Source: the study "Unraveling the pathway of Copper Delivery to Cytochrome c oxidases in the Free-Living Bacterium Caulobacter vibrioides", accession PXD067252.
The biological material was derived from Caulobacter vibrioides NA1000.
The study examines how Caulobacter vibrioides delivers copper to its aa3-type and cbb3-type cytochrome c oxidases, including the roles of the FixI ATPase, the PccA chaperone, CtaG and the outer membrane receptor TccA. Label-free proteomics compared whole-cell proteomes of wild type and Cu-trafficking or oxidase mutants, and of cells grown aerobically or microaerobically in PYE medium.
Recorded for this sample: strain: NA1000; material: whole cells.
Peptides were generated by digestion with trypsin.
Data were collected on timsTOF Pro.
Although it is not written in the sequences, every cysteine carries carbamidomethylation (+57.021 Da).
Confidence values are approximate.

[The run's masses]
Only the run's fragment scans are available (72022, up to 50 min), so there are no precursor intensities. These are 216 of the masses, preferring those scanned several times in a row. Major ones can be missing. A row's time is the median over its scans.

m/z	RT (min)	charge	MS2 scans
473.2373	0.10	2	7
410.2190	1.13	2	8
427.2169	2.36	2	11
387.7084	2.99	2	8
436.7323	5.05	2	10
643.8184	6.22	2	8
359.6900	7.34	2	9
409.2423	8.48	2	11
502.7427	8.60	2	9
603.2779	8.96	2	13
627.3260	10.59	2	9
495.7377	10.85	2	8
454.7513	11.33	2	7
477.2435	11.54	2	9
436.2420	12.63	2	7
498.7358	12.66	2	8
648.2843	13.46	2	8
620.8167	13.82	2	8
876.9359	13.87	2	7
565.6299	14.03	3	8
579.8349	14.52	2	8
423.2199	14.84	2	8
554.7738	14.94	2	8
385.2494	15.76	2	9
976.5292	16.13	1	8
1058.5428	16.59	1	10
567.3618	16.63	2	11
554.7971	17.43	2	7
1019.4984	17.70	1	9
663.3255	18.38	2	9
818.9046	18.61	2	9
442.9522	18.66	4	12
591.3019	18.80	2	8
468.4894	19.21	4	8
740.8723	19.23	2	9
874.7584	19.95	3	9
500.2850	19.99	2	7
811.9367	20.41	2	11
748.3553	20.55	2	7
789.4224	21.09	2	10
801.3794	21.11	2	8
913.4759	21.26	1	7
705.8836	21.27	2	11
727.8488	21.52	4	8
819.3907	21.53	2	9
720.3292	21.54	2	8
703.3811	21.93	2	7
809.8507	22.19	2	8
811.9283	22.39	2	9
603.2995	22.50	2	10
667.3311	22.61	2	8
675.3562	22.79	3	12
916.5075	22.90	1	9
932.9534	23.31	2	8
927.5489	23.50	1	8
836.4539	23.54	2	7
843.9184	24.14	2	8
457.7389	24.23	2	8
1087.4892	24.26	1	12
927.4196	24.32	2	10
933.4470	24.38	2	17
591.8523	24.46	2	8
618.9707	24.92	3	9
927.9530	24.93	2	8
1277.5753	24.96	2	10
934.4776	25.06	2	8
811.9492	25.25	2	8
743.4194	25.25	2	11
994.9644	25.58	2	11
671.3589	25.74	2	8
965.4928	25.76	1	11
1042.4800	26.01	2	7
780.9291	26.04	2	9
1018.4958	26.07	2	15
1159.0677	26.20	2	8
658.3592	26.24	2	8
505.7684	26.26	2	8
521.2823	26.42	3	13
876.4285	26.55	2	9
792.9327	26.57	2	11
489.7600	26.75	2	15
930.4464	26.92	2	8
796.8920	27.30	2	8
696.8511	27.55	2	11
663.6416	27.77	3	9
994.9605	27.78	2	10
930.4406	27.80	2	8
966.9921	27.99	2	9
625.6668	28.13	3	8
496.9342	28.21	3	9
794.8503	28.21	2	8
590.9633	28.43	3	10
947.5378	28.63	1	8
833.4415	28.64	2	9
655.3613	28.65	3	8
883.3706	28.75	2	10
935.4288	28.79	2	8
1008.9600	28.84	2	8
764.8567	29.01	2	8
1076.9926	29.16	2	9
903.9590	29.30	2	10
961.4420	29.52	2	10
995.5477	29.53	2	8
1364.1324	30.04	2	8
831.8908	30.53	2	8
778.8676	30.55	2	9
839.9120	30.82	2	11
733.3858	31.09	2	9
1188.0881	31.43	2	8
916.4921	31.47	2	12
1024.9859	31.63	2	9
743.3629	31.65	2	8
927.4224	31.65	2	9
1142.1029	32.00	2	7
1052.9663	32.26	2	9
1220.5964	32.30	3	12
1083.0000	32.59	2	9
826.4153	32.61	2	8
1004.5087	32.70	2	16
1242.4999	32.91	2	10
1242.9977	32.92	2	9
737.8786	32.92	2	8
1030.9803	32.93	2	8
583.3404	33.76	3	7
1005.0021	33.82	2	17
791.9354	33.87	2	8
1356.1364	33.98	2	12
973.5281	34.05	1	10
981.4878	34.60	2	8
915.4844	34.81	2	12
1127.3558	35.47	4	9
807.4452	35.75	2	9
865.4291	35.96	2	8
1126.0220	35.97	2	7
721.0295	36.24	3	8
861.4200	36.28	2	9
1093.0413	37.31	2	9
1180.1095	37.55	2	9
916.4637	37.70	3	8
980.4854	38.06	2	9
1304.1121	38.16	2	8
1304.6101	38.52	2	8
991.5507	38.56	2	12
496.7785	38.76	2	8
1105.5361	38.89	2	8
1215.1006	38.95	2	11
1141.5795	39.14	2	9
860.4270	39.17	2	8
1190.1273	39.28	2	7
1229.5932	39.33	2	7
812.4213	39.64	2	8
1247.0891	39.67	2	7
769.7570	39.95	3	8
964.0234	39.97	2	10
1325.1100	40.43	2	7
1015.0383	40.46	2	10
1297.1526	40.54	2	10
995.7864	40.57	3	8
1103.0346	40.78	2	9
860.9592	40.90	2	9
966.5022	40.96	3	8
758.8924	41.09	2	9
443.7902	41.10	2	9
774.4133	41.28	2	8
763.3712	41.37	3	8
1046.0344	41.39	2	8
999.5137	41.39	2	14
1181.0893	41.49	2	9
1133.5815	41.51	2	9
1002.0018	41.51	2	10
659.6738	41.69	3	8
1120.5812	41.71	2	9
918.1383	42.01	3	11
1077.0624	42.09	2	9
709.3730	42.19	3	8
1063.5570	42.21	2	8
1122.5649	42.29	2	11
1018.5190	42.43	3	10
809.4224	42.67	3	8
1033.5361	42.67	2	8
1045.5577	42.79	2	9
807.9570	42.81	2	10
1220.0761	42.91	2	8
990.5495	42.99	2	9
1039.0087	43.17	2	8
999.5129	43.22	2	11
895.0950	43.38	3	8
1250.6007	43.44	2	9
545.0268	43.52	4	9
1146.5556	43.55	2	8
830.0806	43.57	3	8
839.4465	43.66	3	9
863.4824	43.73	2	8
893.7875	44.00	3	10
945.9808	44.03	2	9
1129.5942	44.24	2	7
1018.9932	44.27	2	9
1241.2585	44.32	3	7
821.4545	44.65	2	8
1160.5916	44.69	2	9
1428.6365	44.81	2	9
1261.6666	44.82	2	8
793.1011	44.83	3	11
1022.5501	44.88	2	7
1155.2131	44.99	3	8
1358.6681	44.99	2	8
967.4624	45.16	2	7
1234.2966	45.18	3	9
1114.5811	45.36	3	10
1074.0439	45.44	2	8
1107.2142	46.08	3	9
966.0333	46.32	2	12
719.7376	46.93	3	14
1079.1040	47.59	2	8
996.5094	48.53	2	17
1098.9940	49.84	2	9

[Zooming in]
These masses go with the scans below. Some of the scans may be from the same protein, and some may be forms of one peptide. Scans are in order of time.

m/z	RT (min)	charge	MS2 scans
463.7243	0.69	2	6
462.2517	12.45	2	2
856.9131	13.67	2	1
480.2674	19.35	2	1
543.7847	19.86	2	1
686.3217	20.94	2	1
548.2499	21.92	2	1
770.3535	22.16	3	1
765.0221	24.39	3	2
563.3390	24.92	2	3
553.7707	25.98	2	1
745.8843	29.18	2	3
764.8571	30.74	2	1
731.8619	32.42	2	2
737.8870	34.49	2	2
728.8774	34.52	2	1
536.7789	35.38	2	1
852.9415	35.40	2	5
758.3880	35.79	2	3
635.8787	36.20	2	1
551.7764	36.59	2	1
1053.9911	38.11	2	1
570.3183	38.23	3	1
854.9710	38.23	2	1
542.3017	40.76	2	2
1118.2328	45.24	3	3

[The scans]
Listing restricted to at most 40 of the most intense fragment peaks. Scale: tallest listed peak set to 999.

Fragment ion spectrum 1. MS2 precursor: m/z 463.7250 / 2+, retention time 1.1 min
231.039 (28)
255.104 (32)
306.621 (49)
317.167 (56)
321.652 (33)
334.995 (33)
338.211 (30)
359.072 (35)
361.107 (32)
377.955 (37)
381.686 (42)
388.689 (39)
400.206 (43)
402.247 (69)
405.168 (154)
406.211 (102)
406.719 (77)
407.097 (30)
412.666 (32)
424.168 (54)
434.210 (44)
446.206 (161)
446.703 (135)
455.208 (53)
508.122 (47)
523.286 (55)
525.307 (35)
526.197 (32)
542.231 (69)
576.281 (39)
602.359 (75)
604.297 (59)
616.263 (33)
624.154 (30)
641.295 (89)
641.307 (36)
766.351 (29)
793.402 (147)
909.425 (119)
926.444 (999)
Peptide call: ERVHRDD
Confidence: 0.99
Protein: RNA polymerase-binding transcription factor DksA (dksA, B8H0C0)
Assigned peaks:
405.168 y3
542.231 y4
641.295 y5
793.402 b6
388.689 b6-NH3²⁺
455.208 p-NH3²⁺
926.444 p

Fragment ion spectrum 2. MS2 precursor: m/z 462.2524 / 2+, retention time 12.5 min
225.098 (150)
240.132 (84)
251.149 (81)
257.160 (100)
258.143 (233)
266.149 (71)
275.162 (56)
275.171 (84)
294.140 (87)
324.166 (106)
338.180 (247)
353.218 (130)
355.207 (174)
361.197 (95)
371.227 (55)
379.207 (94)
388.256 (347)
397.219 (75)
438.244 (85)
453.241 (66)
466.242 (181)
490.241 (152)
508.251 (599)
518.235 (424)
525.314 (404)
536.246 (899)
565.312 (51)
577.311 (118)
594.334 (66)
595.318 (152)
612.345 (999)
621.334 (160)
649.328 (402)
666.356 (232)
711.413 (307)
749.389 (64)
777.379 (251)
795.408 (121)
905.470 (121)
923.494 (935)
Peptide call: [Glu->pyro-Glu]-ETVSHLQK
Confidence: 0.70
Protein: RNA polymerase-binding transcription factor DksA (dksA, B8H0C0), if the peptide is right
Assigned peaks:
275.171 y2
388.256 y3
525.314 y4
612.345 y5
711.413 y6
536.246 b5
649.328 b6
257.160 y2-H2O
258.143 y2-NH3
371.227 y3-NH3
594.334 y5-H2O
595.318 y5-NH3
294.140 b3-H2O
518.235 b5-H2O
508.251 a5
621.334 a6
453.241 p-H2O²⁺
923.494 p
225.098 int(SH)
251.149 int(HL)
324.166 int(VSH)
338.180 int(SHL)
379.207 int(HLQ)
466.242 int(SHLQ)

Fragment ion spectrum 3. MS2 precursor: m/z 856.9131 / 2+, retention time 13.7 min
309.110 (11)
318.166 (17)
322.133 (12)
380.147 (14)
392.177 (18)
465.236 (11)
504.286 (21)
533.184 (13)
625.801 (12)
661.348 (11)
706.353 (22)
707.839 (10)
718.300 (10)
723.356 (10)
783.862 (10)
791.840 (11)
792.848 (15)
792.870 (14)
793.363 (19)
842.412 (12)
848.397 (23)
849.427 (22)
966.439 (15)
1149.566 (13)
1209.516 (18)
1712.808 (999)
Peptide call: IADYTGKEESDGSGRK
Confidence: 0.90
Protein: Putative transcription activator protein HfaB (hfaB, P27343)
Assigned peaks:
504.286 y5
706.353 y7
1149.566 y11
625.801 y12²⁺
1209.516 b11
783.862 b15²⁺
791.840 y15-NH3²⁺
848.397 p-NH3²⁺
1712.808 p

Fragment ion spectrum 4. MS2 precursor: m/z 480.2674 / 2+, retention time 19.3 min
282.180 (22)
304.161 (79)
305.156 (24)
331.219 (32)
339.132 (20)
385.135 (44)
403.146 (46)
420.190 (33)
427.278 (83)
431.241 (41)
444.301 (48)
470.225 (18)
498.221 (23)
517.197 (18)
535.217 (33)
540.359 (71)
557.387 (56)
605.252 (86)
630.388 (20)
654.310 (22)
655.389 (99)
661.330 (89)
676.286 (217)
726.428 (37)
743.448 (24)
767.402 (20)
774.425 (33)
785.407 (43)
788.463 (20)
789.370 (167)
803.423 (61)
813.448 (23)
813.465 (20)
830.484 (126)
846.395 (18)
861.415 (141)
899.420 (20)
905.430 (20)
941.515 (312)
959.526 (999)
Peptide call: ESADILRR
Confidence: 0.99
Protein: NADPH--hemoprotein reductase (CCNA_03159, A0A0H3CBK6)
Assigned peaks:
331.219 y2
444.301 y3
557.387 y4
743.448 y6
830.484 y7
403.146 b4
785.407 b7
427.278 y3-NH3
540.359 y4-NH3
655.389 y5-NH3
726.428 y6-NH3
813.465 y7-NH3
385.135 b4-H2O
498.221 b5-H2O
767.402 b7-H2O
959.526 p

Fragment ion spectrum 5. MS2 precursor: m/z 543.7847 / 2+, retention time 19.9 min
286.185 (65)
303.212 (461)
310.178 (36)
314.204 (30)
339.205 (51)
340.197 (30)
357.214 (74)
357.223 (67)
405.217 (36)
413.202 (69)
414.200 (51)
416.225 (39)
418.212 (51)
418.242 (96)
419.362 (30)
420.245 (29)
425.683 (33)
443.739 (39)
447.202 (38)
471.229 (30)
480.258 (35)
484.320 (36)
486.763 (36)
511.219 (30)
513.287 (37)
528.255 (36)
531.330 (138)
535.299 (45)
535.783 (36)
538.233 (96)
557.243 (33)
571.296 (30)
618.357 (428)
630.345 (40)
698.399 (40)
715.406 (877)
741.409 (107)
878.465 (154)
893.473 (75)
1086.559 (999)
Peptide call: [Gln->pyro-Glu]-QPYPSLDKR
Confidence: 0.99
Protein: peptidylprolyl isomerase (CCNA_01654, A0A0H3C747)
Assigned peaks:
303.212 y2
418.242 y3
531.330 y4
618.357 y5
715.406 y6
878.465 y7
286.185 y2-NH3
538.233 b5-H2O
1086.559 p
357.214 int(LDK)
413.202 int(PSLD)

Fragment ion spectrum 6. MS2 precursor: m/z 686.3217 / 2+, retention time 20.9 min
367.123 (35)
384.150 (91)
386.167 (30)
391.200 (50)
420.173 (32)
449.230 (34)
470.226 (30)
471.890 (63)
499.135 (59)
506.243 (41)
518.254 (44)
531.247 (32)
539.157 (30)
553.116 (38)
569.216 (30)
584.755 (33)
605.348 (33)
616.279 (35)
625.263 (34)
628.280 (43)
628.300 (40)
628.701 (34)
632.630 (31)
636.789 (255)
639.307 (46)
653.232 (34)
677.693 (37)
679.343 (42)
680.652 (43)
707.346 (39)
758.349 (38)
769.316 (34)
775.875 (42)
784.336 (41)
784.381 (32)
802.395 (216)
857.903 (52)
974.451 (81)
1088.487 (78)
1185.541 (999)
Peptide call: VSPNGDPDLSDAGK
Confidence: 0.90
Protein: Phosphoglycerate mutase family (CCNA_00509, A0A0H3C4V1)
Assigned peaks:
802.395 y8
974.451 y10
1088.487 y11
1185.541 y12
636.789 y13²⁺
784.381 y8-H2O
584.755 y12-NH3²⁺
628.280 y13-NH3²⁺
384.150 int(PNGD)

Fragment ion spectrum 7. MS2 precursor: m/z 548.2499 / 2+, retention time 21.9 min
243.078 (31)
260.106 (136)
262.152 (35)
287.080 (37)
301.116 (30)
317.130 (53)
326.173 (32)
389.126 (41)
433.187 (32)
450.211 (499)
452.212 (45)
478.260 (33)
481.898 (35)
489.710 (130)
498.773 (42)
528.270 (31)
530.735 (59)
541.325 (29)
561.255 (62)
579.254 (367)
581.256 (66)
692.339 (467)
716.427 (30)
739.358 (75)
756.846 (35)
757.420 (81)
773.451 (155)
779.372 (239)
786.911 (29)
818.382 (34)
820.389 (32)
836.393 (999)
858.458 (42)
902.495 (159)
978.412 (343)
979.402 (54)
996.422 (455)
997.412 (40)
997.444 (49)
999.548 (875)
Peptide call: VCGSLEGMSR
Confidence: 0.99
Protein: NADPH--hemoprotein reductase (CCNA_03159, A0A0H3CBK6)
Assigned peaks:
262.152 y2
450.211 y4
579.254 y5
692.339 y6
779.372 y7
836.393 y8
996.422 y9
260.106 b2
317.130 b3
433.187 y4-NH3
818.382 y8-H2O
978.412 y9-H2O
979.402 y9-NH3
489.710 y9-H2O²⁺

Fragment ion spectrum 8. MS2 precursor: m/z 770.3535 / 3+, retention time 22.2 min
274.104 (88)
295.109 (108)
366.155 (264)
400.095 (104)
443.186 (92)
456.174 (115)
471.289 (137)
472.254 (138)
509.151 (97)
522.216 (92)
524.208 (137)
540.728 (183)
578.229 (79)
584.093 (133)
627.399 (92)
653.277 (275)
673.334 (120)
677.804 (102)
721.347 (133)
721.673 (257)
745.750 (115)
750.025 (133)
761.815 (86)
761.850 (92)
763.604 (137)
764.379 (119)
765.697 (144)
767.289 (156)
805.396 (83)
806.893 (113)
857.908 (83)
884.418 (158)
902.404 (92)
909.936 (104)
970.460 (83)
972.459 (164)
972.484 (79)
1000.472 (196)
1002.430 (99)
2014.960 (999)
Peptide call: FM[Oxidation]AQTGDPTNTGEGGSDRPNLK
Confidence: 0.90
Protein: peptidylprolyl isomerase (CCNA_01654, A0A0H3C747)
Assigned peaks:
471.289 y4
627.399 y5
472.254 y9²⁺
857.908 y17²⁺
972.459 y19²⁺
2014.960 y20
295.109 b2
366.155 b3
578.229 b5-NH3
274.104 int(TGD)

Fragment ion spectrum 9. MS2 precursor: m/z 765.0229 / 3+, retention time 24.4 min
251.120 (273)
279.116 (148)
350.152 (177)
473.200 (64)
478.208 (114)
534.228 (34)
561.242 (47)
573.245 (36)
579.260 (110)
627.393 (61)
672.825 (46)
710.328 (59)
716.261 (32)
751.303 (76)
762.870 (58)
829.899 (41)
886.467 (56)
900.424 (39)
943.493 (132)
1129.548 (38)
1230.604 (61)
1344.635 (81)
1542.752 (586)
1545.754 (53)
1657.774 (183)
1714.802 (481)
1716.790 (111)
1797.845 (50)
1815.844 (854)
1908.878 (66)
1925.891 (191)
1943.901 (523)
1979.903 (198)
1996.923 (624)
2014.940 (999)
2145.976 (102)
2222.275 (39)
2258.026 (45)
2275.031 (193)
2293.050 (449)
Relative to scan 8, this peptide measures about 15.99 Da lighter. Recurring here: that scan's y5 and y20. Moved by the same mass: that scan's b2 to 279.116.
Peptide call: FMAQTGDPTNTGEGGSDRPNLK
Confidence: 0.99
Protein: peptidylprolyl isomerase (CCNA_01654, A0A0H3C747)
Assigned peaks:
627.393 y5
886.467 y8
943.493 y9
1129.548 y11
1230.604 y12
672.825 y13²⁺
1542.752 y15
1657.774 y16
1714.802 y17
1815.844 y18
1943.901 y19
2014.940 y20
2145.976 y21
279.116 b2
350.152 b3
478.208 b4
579.260 b5
751.303 b7
762.870 y15-H2O²⁺
1797.845 y18-H2O
1925.891 y19-H2O
1996.923 y20-H2O
561.242 b5-H2O
251.120 a2
2293.050 p

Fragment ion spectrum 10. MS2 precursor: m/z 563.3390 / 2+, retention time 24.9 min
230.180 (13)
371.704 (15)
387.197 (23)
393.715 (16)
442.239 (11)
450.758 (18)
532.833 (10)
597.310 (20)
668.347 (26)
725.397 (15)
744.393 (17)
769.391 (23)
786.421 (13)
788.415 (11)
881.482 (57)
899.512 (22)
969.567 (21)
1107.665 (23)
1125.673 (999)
Peptide call: LILTAARPDR
Confidence: 0.90
Protein: Peptidase, C13 family (CCNA_02189, A0A0H3C9S0)
Assigned peaks:
387.197 y3
786.421 y7
393.715 y7²⁺
899.512 y8
597.310 y5-NH3
668.347 y6-NH3
769.391 y7-NH3
881.482 y8-H2O
1125.673 p

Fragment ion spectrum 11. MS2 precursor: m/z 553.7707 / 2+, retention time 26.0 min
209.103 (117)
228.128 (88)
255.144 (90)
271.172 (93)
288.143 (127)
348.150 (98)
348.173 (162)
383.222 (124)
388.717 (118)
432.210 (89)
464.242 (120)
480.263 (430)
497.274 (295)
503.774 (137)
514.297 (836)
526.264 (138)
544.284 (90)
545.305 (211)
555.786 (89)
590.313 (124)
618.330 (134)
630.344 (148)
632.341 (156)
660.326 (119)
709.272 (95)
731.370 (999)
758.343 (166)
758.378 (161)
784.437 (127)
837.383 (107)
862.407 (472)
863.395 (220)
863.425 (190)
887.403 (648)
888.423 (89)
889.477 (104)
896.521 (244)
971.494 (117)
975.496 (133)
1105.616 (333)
Peptide call: MLMADTTAPR
Confidence: 0.99
Protein: Oligopeptide transporter (CCNA_02729, A0A0H3CBB6)
Assigned peaks:
545.305 y5
660.326 y6
731.370 y7
862.407 y8
975.496 y9
255.144 y2-NH3
348.173 a3

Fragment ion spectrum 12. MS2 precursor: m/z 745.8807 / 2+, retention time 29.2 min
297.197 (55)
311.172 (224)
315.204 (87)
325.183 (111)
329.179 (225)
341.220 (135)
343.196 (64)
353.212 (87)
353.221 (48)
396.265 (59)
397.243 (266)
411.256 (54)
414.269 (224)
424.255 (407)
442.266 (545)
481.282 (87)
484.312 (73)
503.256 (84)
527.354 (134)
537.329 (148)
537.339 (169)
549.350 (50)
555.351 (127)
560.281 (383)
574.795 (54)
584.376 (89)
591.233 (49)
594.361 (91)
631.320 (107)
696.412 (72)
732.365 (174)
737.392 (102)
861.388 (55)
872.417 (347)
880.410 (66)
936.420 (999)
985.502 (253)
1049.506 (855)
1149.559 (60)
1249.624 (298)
Peptide call: LGATVIGM[Oxidation]TAGNVDR
Confidence: 0.99
Protein: thioredoxin-dependent peroxiredoxin (CCNA_01745, A0A0H3C7B2)
Assigned peaks:
503.256 y4
560.281 y5
631.320 y6
732.365 y7
936.420 y9
1049.506 y10
574.795 y11²⁺
1249.624 y12
343.196 b4
442.266 b5
555.351 b6
861.388 y8-H2O
985.502 y10-CH4SO
325.183 b4-H2O
424.255 b5-H2O
537.339 b6-H2O
594.361 b7-H2O
315.204 a4
414.269 a5
527.354 a6

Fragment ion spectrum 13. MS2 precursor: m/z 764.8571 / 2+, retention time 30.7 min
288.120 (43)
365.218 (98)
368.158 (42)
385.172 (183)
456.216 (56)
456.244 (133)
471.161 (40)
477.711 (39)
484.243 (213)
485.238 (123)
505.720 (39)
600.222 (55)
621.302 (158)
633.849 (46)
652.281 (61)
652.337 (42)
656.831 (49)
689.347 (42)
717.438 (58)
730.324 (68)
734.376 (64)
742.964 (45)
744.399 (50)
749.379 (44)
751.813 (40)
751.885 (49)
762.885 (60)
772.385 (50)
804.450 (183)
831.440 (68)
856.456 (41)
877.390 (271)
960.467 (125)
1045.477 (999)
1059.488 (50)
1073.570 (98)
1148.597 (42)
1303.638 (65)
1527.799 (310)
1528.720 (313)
Peptide call: TGEPVPAPQDMMQK
Confidence: 0.90
Protein: peptidylprolyl isomerase (CCNA_01654, A0A0H3C747)
Assigned peaks:
652.281 y5
877.390 y7
1045.477 y9
621.302 y11²⁺
288.120 b3
385.172 b4
484.243 b5
652.337 b7
749.379 b8
456.244 a5
1528.720 p
365.218 int(PVPA)

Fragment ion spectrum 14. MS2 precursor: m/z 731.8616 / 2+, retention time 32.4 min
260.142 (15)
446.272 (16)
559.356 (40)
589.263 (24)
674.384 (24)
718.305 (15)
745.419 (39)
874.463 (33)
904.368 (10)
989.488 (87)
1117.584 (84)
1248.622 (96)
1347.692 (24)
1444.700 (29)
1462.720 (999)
Peptide call: DVMKDEADLSALR
Confidence: 0.99
Protein: NADPH--hemoprotein reductase (CCNA_03159, A0A0H3CBK6)
Assigned peaks:
446.272 y4
559.356 y5
674.384 y6
745.419 y7
874.463 y8
989.488 y9
1117.584 y10
1248.622 y11
1347.692 y12
589.263 b5
718.305 b6
904.368 b8
1462.720 p

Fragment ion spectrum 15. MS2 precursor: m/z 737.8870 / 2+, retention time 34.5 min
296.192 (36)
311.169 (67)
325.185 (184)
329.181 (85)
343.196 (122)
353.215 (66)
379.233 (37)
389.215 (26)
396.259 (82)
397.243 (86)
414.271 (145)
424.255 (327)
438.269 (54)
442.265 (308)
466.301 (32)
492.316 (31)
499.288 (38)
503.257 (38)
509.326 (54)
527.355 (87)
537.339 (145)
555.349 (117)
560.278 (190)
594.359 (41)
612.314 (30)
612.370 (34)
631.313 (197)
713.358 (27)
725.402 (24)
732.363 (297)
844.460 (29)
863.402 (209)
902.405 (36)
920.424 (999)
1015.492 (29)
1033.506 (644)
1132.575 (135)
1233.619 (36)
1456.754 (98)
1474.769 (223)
Relative to scan 12, the neutral mass is about 15.99 Da lighter. Shared peaks include that scan's b4, b5, b6, y4, y5, y6 and y7. Moved by the same mass: that scan's y9 to 920.424, y10 to 1033.506, y12 to 1233.619.
Peptide call: LGATVIGMTAGNVDR
Confidence: 0.99
Protein: thioredoxin-dependent peroxiredoxin (CCNA_01745, A0A0H3C7B2)
Assigned peaks:
389.215 y3
503.257 y4
560.278 y5
631.313 y6
732.363 y7
863.402 y8
920.424 y9
1033.506 y10
1132.575 y11
1233.619 y12
343.196 b4
442.265 b5
555.349 b6
612.370 b7
844.460 b9
902.405 y9-H2O
1015.492 y10-H2O
325.185 b4-H2O
424.255 b5-H2O
537.339 b6-H2O
594.359 b7-H2O
725.402 b8-H2O
414.271 a5
527.355 a6
1474.769 p
329.181 int(GATV)

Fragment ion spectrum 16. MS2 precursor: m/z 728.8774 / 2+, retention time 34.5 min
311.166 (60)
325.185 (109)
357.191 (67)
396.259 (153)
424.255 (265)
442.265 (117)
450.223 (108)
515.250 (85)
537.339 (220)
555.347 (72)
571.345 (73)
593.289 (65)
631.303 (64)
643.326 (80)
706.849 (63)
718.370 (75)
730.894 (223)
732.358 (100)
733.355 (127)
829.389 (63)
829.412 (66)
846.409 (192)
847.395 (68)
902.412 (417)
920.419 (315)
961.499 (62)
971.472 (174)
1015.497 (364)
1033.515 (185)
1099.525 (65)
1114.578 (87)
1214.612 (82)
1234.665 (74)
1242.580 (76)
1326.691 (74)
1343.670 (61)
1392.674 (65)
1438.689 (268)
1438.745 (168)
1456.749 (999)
Peptide call: not identified

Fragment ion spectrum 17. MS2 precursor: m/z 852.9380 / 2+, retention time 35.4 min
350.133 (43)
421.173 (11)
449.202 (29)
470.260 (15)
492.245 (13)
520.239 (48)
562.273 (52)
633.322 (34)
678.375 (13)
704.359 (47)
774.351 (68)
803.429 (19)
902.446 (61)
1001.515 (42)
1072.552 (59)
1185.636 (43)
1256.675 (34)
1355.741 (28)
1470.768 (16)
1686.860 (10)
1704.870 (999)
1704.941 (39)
Peptide call: AYDVALAVKPDWSNR
Confidence: 0.99
Protein: thioredoxin-dependent peroxiredoxin (CCNA_01745, A0A0H3C7B2)
Assigned peaks:
562.273 y4
774.351 y6
902.446 y7
1001.515 y8
1072.552 y9
1185.636 y10
1256.675 y11
1355.741 y12
678.375 y12²⁺
1470.768 y13
350.133 b3
449.202 b4
520.239 b5
633.322 b6
704.359 b7
803.429 b8
492.245 a5
1704.870 p

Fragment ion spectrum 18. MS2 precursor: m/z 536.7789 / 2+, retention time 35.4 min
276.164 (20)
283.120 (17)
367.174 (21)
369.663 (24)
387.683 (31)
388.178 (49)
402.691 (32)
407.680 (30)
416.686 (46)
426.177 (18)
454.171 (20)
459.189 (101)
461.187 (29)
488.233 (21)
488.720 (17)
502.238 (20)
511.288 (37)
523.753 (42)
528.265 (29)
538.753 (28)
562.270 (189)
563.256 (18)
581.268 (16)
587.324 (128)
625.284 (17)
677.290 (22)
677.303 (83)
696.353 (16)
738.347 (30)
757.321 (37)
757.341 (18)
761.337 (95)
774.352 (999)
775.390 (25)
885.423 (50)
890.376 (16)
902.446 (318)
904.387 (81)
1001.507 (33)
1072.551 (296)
Relative to scan 17, the neutral mass is about 632.32 Da lighter. Shared peaks include scan 17's y4, y6, y7 and y8.
Peptide call: AVKPDWSNR
Confidence: 0.99
Protein: thioredoxin-dependent peroxiredoxin (CCNA_01745, A0A0H3C7B2)
Assigned peaks:
562.270 y4
677.303 y5
774.352 y6
387.683 y6²⁺
902.446 y7
1001.507 y8
511.288 b5
757.321 y6-NH3
885.423 y7-NH3
528.265 p-NH3²⁺
1072.551 p

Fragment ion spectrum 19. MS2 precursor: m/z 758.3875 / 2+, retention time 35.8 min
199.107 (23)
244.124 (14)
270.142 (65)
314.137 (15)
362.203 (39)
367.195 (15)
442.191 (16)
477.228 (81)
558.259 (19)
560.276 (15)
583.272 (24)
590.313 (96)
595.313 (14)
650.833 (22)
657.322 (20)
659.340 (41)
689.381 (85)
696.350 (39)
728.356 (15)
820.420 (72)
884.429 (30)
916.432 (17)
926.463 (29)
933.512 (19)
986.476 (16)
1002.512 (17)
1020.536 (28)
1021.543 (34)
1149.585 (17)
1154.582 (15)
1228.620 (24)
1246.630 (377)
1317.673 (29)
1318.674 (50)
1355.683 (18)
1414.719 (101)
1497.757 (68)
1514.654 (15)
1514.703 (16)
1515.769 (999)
Peptide call: TPAPESIMVIDTNK
Confidence: 0.99
Protein: peptidylprolyl isomerase (CCNA_01654, A0A0H3C747)
Assigned peaks:
362.203 y3
477.228 y4
590.313 y5
689.381 y6
820.420 y7
933.512 y8
1020.536 y9
1149.585 y10
1246.630 y11
1317.673 y12
659.340 y12²⁺
1414.719 y13
199.107 b2
270.142 b3
367.195 b4
583.272 b6
696.350 b7
926.463 b9
1154.582 b11
1228.620 y11-H2O
650.833 y12-NH3²⁺
1021.543 b10-H2O
1515.769 p
314.137 int(PES)
558.259 int(PESIM)
657.322 int(PESIMV)

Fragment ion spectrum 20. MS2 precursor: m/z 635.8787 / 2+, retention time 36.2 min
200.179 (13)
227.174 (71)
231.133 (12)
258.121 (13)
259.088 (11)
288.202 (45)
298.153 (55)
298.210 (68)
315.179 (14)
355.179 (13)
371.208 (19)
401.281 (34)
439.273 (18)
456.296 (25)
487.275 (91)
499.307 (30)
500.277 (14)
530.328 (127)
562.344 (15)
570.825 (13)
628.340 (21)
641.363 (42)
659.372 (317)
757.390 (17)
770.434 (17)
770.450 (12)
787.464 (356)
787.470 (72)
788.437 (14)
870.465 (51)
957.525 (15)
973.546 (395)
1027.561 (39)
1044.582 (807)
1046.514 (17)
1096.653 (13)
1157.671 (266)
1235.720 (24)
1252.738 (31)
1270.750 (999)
Peptide call: LLAWKEEILR
Confidence: 0.99
Protein: RNA polymerase-binding transcription factor DksA (dksA, B8H0C0)
Assigned peaks:
288.202 y2
401.281 y3
530.328 y4
659.372 y5
787.464 y6
973.546 y7
487.275 y7²⁺
1044.582 y8
1157.671 y9
227.174 b2
298.210 b3
870.465 b7
1096.653 b9
641.363 y5-H2O
770.434 y6-NH3
1027.561 y8-NH3
570.825 y9-NH3²⁺
1270.750 p
258.121 int(AW)
315.179 int(WK)
371.208 int(LAW)

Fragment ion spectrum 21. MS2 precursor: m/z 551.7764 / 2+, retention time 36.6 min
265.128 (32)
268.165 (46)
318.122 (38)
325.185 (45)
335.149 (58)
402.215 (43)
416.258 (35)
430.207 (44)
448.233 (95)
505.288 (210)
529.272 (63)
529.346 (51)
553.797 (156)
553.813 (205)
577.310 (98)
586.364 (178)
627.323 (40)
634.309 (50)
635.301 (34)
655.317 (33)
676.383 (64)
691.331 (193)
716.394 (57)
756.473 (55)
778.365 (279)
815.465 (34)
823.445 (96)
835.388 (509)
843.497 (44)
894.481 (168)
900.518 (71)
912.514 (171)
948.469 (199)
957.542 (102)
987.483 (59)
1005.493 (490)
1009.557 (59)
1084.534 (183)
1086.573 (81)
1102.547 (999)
Peptide call: PGLGSGWLCR
Confidence: 0.99
Protein: NADPH--hemoprotein reductase (CCNA_03159, A0A0H3CBK6)
Assigned peaks:
335.149 y2
448.233 y3
634.309 y4
691.331 y5
778.365 y6
835.388 y7
948.469 y8
1005.493 y9
268.165 b3
325.185 b4
655.317 b7
318.122 y2-NH3
987.483 y9-H2O
627.323 a7
1102.547 p

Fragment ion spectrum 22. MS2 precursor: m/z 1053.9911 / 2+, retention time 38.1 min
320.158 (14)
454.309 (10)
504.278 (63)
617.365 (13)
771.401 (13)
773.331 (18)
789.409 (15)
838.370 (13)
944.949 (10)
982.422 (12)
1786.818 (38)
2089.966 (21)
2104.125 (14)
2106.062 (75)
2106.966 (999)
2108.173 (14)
Peptide call: YGVLALGDSSYAHYCAFGR
Confidence: 0.90
Protein: NADPH--hemoprotein reductase (CCNA_03159, A0A0H3CBK6)
Assigned peaks:
773.331 y6
320.158 b3
504.278 b5
617.365 b6
789.409 b8
771.401 b8-H2O
2106.966 p

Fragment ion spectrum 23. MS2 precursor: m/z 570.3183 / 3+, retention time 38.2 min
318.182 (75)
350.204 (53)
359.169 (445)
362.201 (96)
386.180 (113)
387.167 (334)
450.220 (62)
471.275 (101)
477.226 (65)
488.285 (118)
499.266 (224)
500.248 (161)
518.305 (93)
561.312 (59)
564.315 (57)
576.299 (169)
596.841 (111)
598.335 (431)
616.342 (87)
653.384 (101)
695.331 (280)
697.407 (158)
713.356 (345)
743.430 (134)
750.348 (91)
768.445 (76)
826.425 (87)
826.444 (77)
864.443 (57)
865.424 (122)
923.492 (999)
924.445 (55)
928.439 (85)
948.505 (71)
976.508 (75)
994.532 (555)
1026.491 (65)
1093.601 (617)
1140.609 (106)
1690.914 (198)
Peptide call: QAGFLVVAPLHVDSQK
Confidence: 0.99
Protein: Alpha/beta hydrolase family protein (CCNA_00901, A0A0H3C6S1)
Assigned peaks:
362.201 y3
477.226 y4
576.299 y5
713.356 y6
826.444 y7
923.492 y8
994.532 y9
1093.601 y10
596.841 y11²⁺
653.384 y12²⁺
616.342 b6
976.508 y9-H2O
386.180 b4-H2O
387.167 b4-NH3
499.266 b5-H2O
500.248 b5-NH3
598.335 b6-H2O
697.407 b7-H2O
768.445 b8-H2O
564.315 p-H2O³⁺
318.182 int(GFL)

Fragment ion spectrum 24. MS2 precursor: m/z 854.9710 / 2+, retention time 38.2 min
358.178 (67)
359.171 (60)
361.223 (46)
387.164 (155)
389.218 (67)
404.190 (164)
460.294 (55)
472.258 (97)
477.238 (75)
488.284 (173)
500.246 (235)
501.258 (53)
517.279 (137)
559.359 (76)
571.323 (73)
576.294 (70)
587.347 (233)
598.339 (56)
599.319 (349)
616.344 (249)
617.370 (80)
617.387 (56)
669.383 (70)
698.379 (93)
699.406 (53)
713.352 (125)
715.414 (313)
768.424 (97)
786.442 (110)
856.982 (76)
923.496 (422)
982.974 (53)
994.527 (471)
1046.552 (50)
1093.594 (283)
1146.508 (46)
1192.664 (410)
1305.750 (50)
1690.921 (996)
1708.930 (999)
The same neutral mass as scan 23, in a different charge state and at about the same time. Recurring here: that scan's b6, y4, y5, y6, y8, y9 and y10.
Peptide call: QAGFLVVAPLHVDSQK
Confidence: 0.99
Protein: Alpha/beta hydrolase family protein (CCNA_00901, A0A0H3C6S1)
Assigned peaks:
477.238 y4
576.294 y5
713.352 y6
923.496 y8
994.527 y9
1093.594 y10
1192.664 y11
1305.750 y12
404.190 b4
517.279 b5
616.344 b6
715.414 b7
786.442 b8
387.164 b4-NH3
500.246 b5-NH3
598.339 b6-H2O
599.319 b6-NH3
698.379 b7-NH3
1708.930 p
389.218 int(AGFL)

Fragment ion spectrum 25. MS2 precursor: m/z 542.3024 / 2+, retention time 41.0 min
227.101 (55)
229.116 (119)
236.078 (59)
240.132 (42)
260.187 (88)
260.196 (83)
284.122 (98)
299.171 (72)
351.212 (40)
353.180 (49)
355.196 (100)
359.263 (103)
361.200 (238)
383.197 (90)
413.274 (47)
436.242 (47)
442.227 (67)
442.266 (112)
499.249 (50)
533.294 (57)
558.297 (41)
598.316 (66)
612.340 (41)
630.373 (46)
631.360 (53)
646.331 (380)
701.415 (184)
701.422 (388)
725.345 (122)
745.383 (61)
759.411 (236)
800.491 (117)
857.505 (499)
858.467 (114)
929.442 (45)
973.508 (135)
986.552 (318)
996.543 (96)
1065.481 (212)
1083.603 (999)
Peptide call: PEGVAAAEVLK
Confidence: 0.99
Protein: Oligopeptide transporter (CCNA_02729, A0A0H3CBB6)
Assigned peaks:
260.196 y2
359.263 y3
630.373 y6
701.422 y7
351.212 y7²⁺
800.491 y8
857.505 y9
986.552 y10
227.101 b2
284.122 b3
383.197 b4
725.345 b8
355.196 a4
533.294 p-H2O²⁺
1083.603 p
299.171 int(GVAA)

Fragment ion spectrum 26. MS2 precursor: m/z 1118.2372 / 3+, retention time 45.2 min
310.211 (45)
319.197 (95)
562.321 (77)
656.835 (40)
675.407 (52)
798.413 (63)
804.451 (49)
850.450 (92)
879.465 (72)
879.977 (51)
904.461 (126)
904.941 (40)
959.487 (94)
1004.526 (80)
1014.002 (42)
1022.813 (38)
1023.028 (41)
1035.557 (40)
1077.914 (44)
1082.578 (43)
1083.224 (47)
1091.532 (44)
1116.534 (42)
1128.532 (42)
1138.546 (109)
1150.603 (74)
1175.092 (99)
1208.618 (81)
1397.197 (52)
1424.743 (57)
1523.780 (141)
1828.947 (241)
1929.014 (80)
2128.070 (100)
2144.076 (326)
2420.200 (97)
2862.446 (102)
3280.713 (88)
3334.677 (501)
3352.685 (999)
Peptide call: KAADALSQGSGEPVLVAYASQTGFAEELATATAK
Confidence: 0.90
Protein: NADPH--hemoprotein reductase (CCNA_03159, A0A0H3CBK6)
Assigned peaks:
319.197 y3
562.321 y6
675.407 y7
804.451 y8
1004.526 y10
1208.618 y12
798.413 y16²⁺
1424.743 b15
879.465 b18²⁺
1828.947 b19
1175.092 b24²⁺
2420.200 b25
2862.446 b29
1014.002 b21-NH3²⁺
2128.070 b22-NH3
3352.685 p
310.211 int(PVL)

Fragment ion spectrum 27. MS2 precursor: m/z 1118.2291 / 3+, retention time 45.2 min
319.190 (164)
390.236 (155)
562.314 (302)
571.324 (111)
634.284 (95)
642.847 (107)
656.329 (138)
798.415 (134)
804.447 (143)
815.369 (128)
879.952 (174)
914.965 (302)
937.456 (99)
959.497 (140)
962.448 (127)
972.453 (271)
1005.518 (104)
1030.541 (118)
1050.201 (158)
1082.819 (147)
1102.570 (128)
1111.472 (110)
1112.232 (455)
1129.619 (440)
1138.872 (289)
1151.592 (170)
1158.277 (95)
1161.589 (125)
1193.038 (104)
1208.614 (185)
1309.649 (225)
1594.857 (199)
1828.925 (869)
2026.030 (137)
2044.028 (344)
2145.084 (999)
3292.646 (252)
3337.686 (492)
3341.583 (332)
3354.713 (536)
Same precursor as scan 26 and at about the same time. Shared peaks include that scan's b19, y6, y8, y12 and y16²⁺.
Peptide call: KAADALSQGSGEPVLVAYASQTGFAEELATATAK
Confidence: 0.90
Protein: NADPH--hemoprotein reductase (CCNA_03159, A0A0H3CBK6)
Assigned peaks:
390.236 y4
562.314 y6
804.447 y8
1151.592 y11
1208.614 y12
1309.649 y13
798.415 y16²⁺
656.329 b14²⁺
1594.857 b17
1828.925 b19
914.965 b19²⁺
2044.028 b21
2145.084 b22
2026.030 b21-H2O
1112.232 p-H2O³⁺

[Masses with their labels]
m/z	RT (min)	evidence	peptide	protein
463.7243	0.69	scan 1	ERVHRDD	dksA
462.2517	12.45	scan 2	[Glu->pyro-Glu]-ETVSHLQK (uncertain)	dksA, if the peptide is right
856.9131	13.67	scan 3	IADYTGKEESDGSGRK	hfaB
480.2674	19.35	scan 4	ESADILRR	NADPH--hemoprotein reductase (A0A0H3CBK6)
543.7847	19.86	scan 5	[Gln->pyro-Glu]-QPYPSLDKR	peptidylprolyl isomerase (A0A0H3C747)
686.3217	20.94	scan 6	VSPNGDPDLSDAGK	Phosphoglycerate mutase family (A0A0H3C4V1)
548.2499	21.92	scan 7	VCGSLEGMSR	NADPH--hemoprotein reductase (A0A0H3CBK6)
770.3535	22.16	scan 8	FM[Oxidation]AQTGDPTNTGEGGSDRPNLK	peptidylprolyl isomerase (A0A0H3C747)
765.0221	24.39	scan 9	FMAQTGDPTNTGEGGSDRPNLK	peptidylprolyl isomerase (A0A0H3C747)
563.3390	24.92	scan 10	LILTAARPDR	Peptidase, C13 family (A0A0H3C9S0)
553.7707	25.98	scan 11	MLMADTTAPR	Oligopeptide transporter (A0A0H3CBB6)
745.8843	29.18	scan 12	LGATVIGM[Oxidation]TAGNVDR	thioredoxin-dependent peroxiredoxin (A0A0H3C7B2)
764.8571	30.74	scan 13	TGEPVPAPQDMMQK	peptidylprolyl isomerase (A0A0H3C747)
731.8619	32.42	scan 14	DVMKDEADLSALR	NADPH--hemoprotein reductase (A0A0H3CBK6)
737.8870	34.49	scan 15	LGATVIGMTAGNVDR	thioredoxin-dependent peroxiredoxin (A0A0H3C7B2)
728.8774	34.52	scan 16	unknown	-
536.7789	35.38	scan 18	AVKPDWSNR	thioredoxin-dependent peroxiredoxin (A0A0H3C7B2)
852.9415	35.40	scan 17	AYDVALAVKPDWSNR	thioredoxin-dependent peroxiredoxin (A0A0H3C7B2)
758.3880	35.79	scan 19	TPAPESIMVIDTNK	peptidylprolyl isomerase (A0A0H3C747)
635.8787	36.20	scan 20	LLAWKEEILR	dksA
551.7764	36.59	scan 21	PGLGSGWLCR	NADPH--hemoprotein reductase (A0A0H3CBK6)
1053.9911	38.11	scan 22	YGVLALGDSSYAHYCAFGR	NADPH--hemoprotein reductase (A0A0H3CBK6)
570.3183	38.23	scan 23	QAGFLVVAPLHVDSQK	Alpha/beta hydrolase family protein (A0A0H3C6S1)
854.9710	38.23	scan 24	QAGFLVVAPLHVDSQK	Alpha/beta hydrolase family protein (A0A0H3C6S1)
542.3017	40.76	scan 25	PEGVAAAEVLK	Oligopeptide transporter (A0A0H3CBB6)
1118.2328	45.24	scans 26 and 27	KAADALSQGSGEPVLVAYASQTGFAEELATATAK	NADPH--hemoprotein reductase (A0A0H3CBK6)

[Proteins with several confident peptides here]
- Scans 1 and 20: 2 peptides of RNA polymerase-binding transcription factor DksA (dksA, B8H0C0). These scans cover residues 34-43 and 136-142 of its 142 residues. Scan 2 may belong here too.
- Scans 4, 7, 14, 21, 22, 26 and 27: 6 peptides of NADPH--hemoprotein reductase (CCNA_03159, A0A0H3CBK6). These scans cover residues 44-77, 125-156, 335-344, 449-456 and 466-475 of its 504 residues.
- Scans 5, 8, 9, 13 and 19: 4 peptides of peptidylprolyl isomerase (CCNA_01654, A0A0H3C747). These scans cover residues 37-50, 90-111, 190-198 and 217-230 of its 282 residues.
- Scans 11 and 25: 2 peptides of Oligopeptide transporter (CCNA_02729, A0A0H3CBB6). These scans cover residues 1-10 and 136-146 of its 666 residues.
- Scans 12, 15, 17 and 18: 3 peptides of thioredoxin-dependent peroxiredoxin (CCNA_01745, A0A0H3C7B2). These scans cover residues 86-100 and 125-139 of its 177 residues.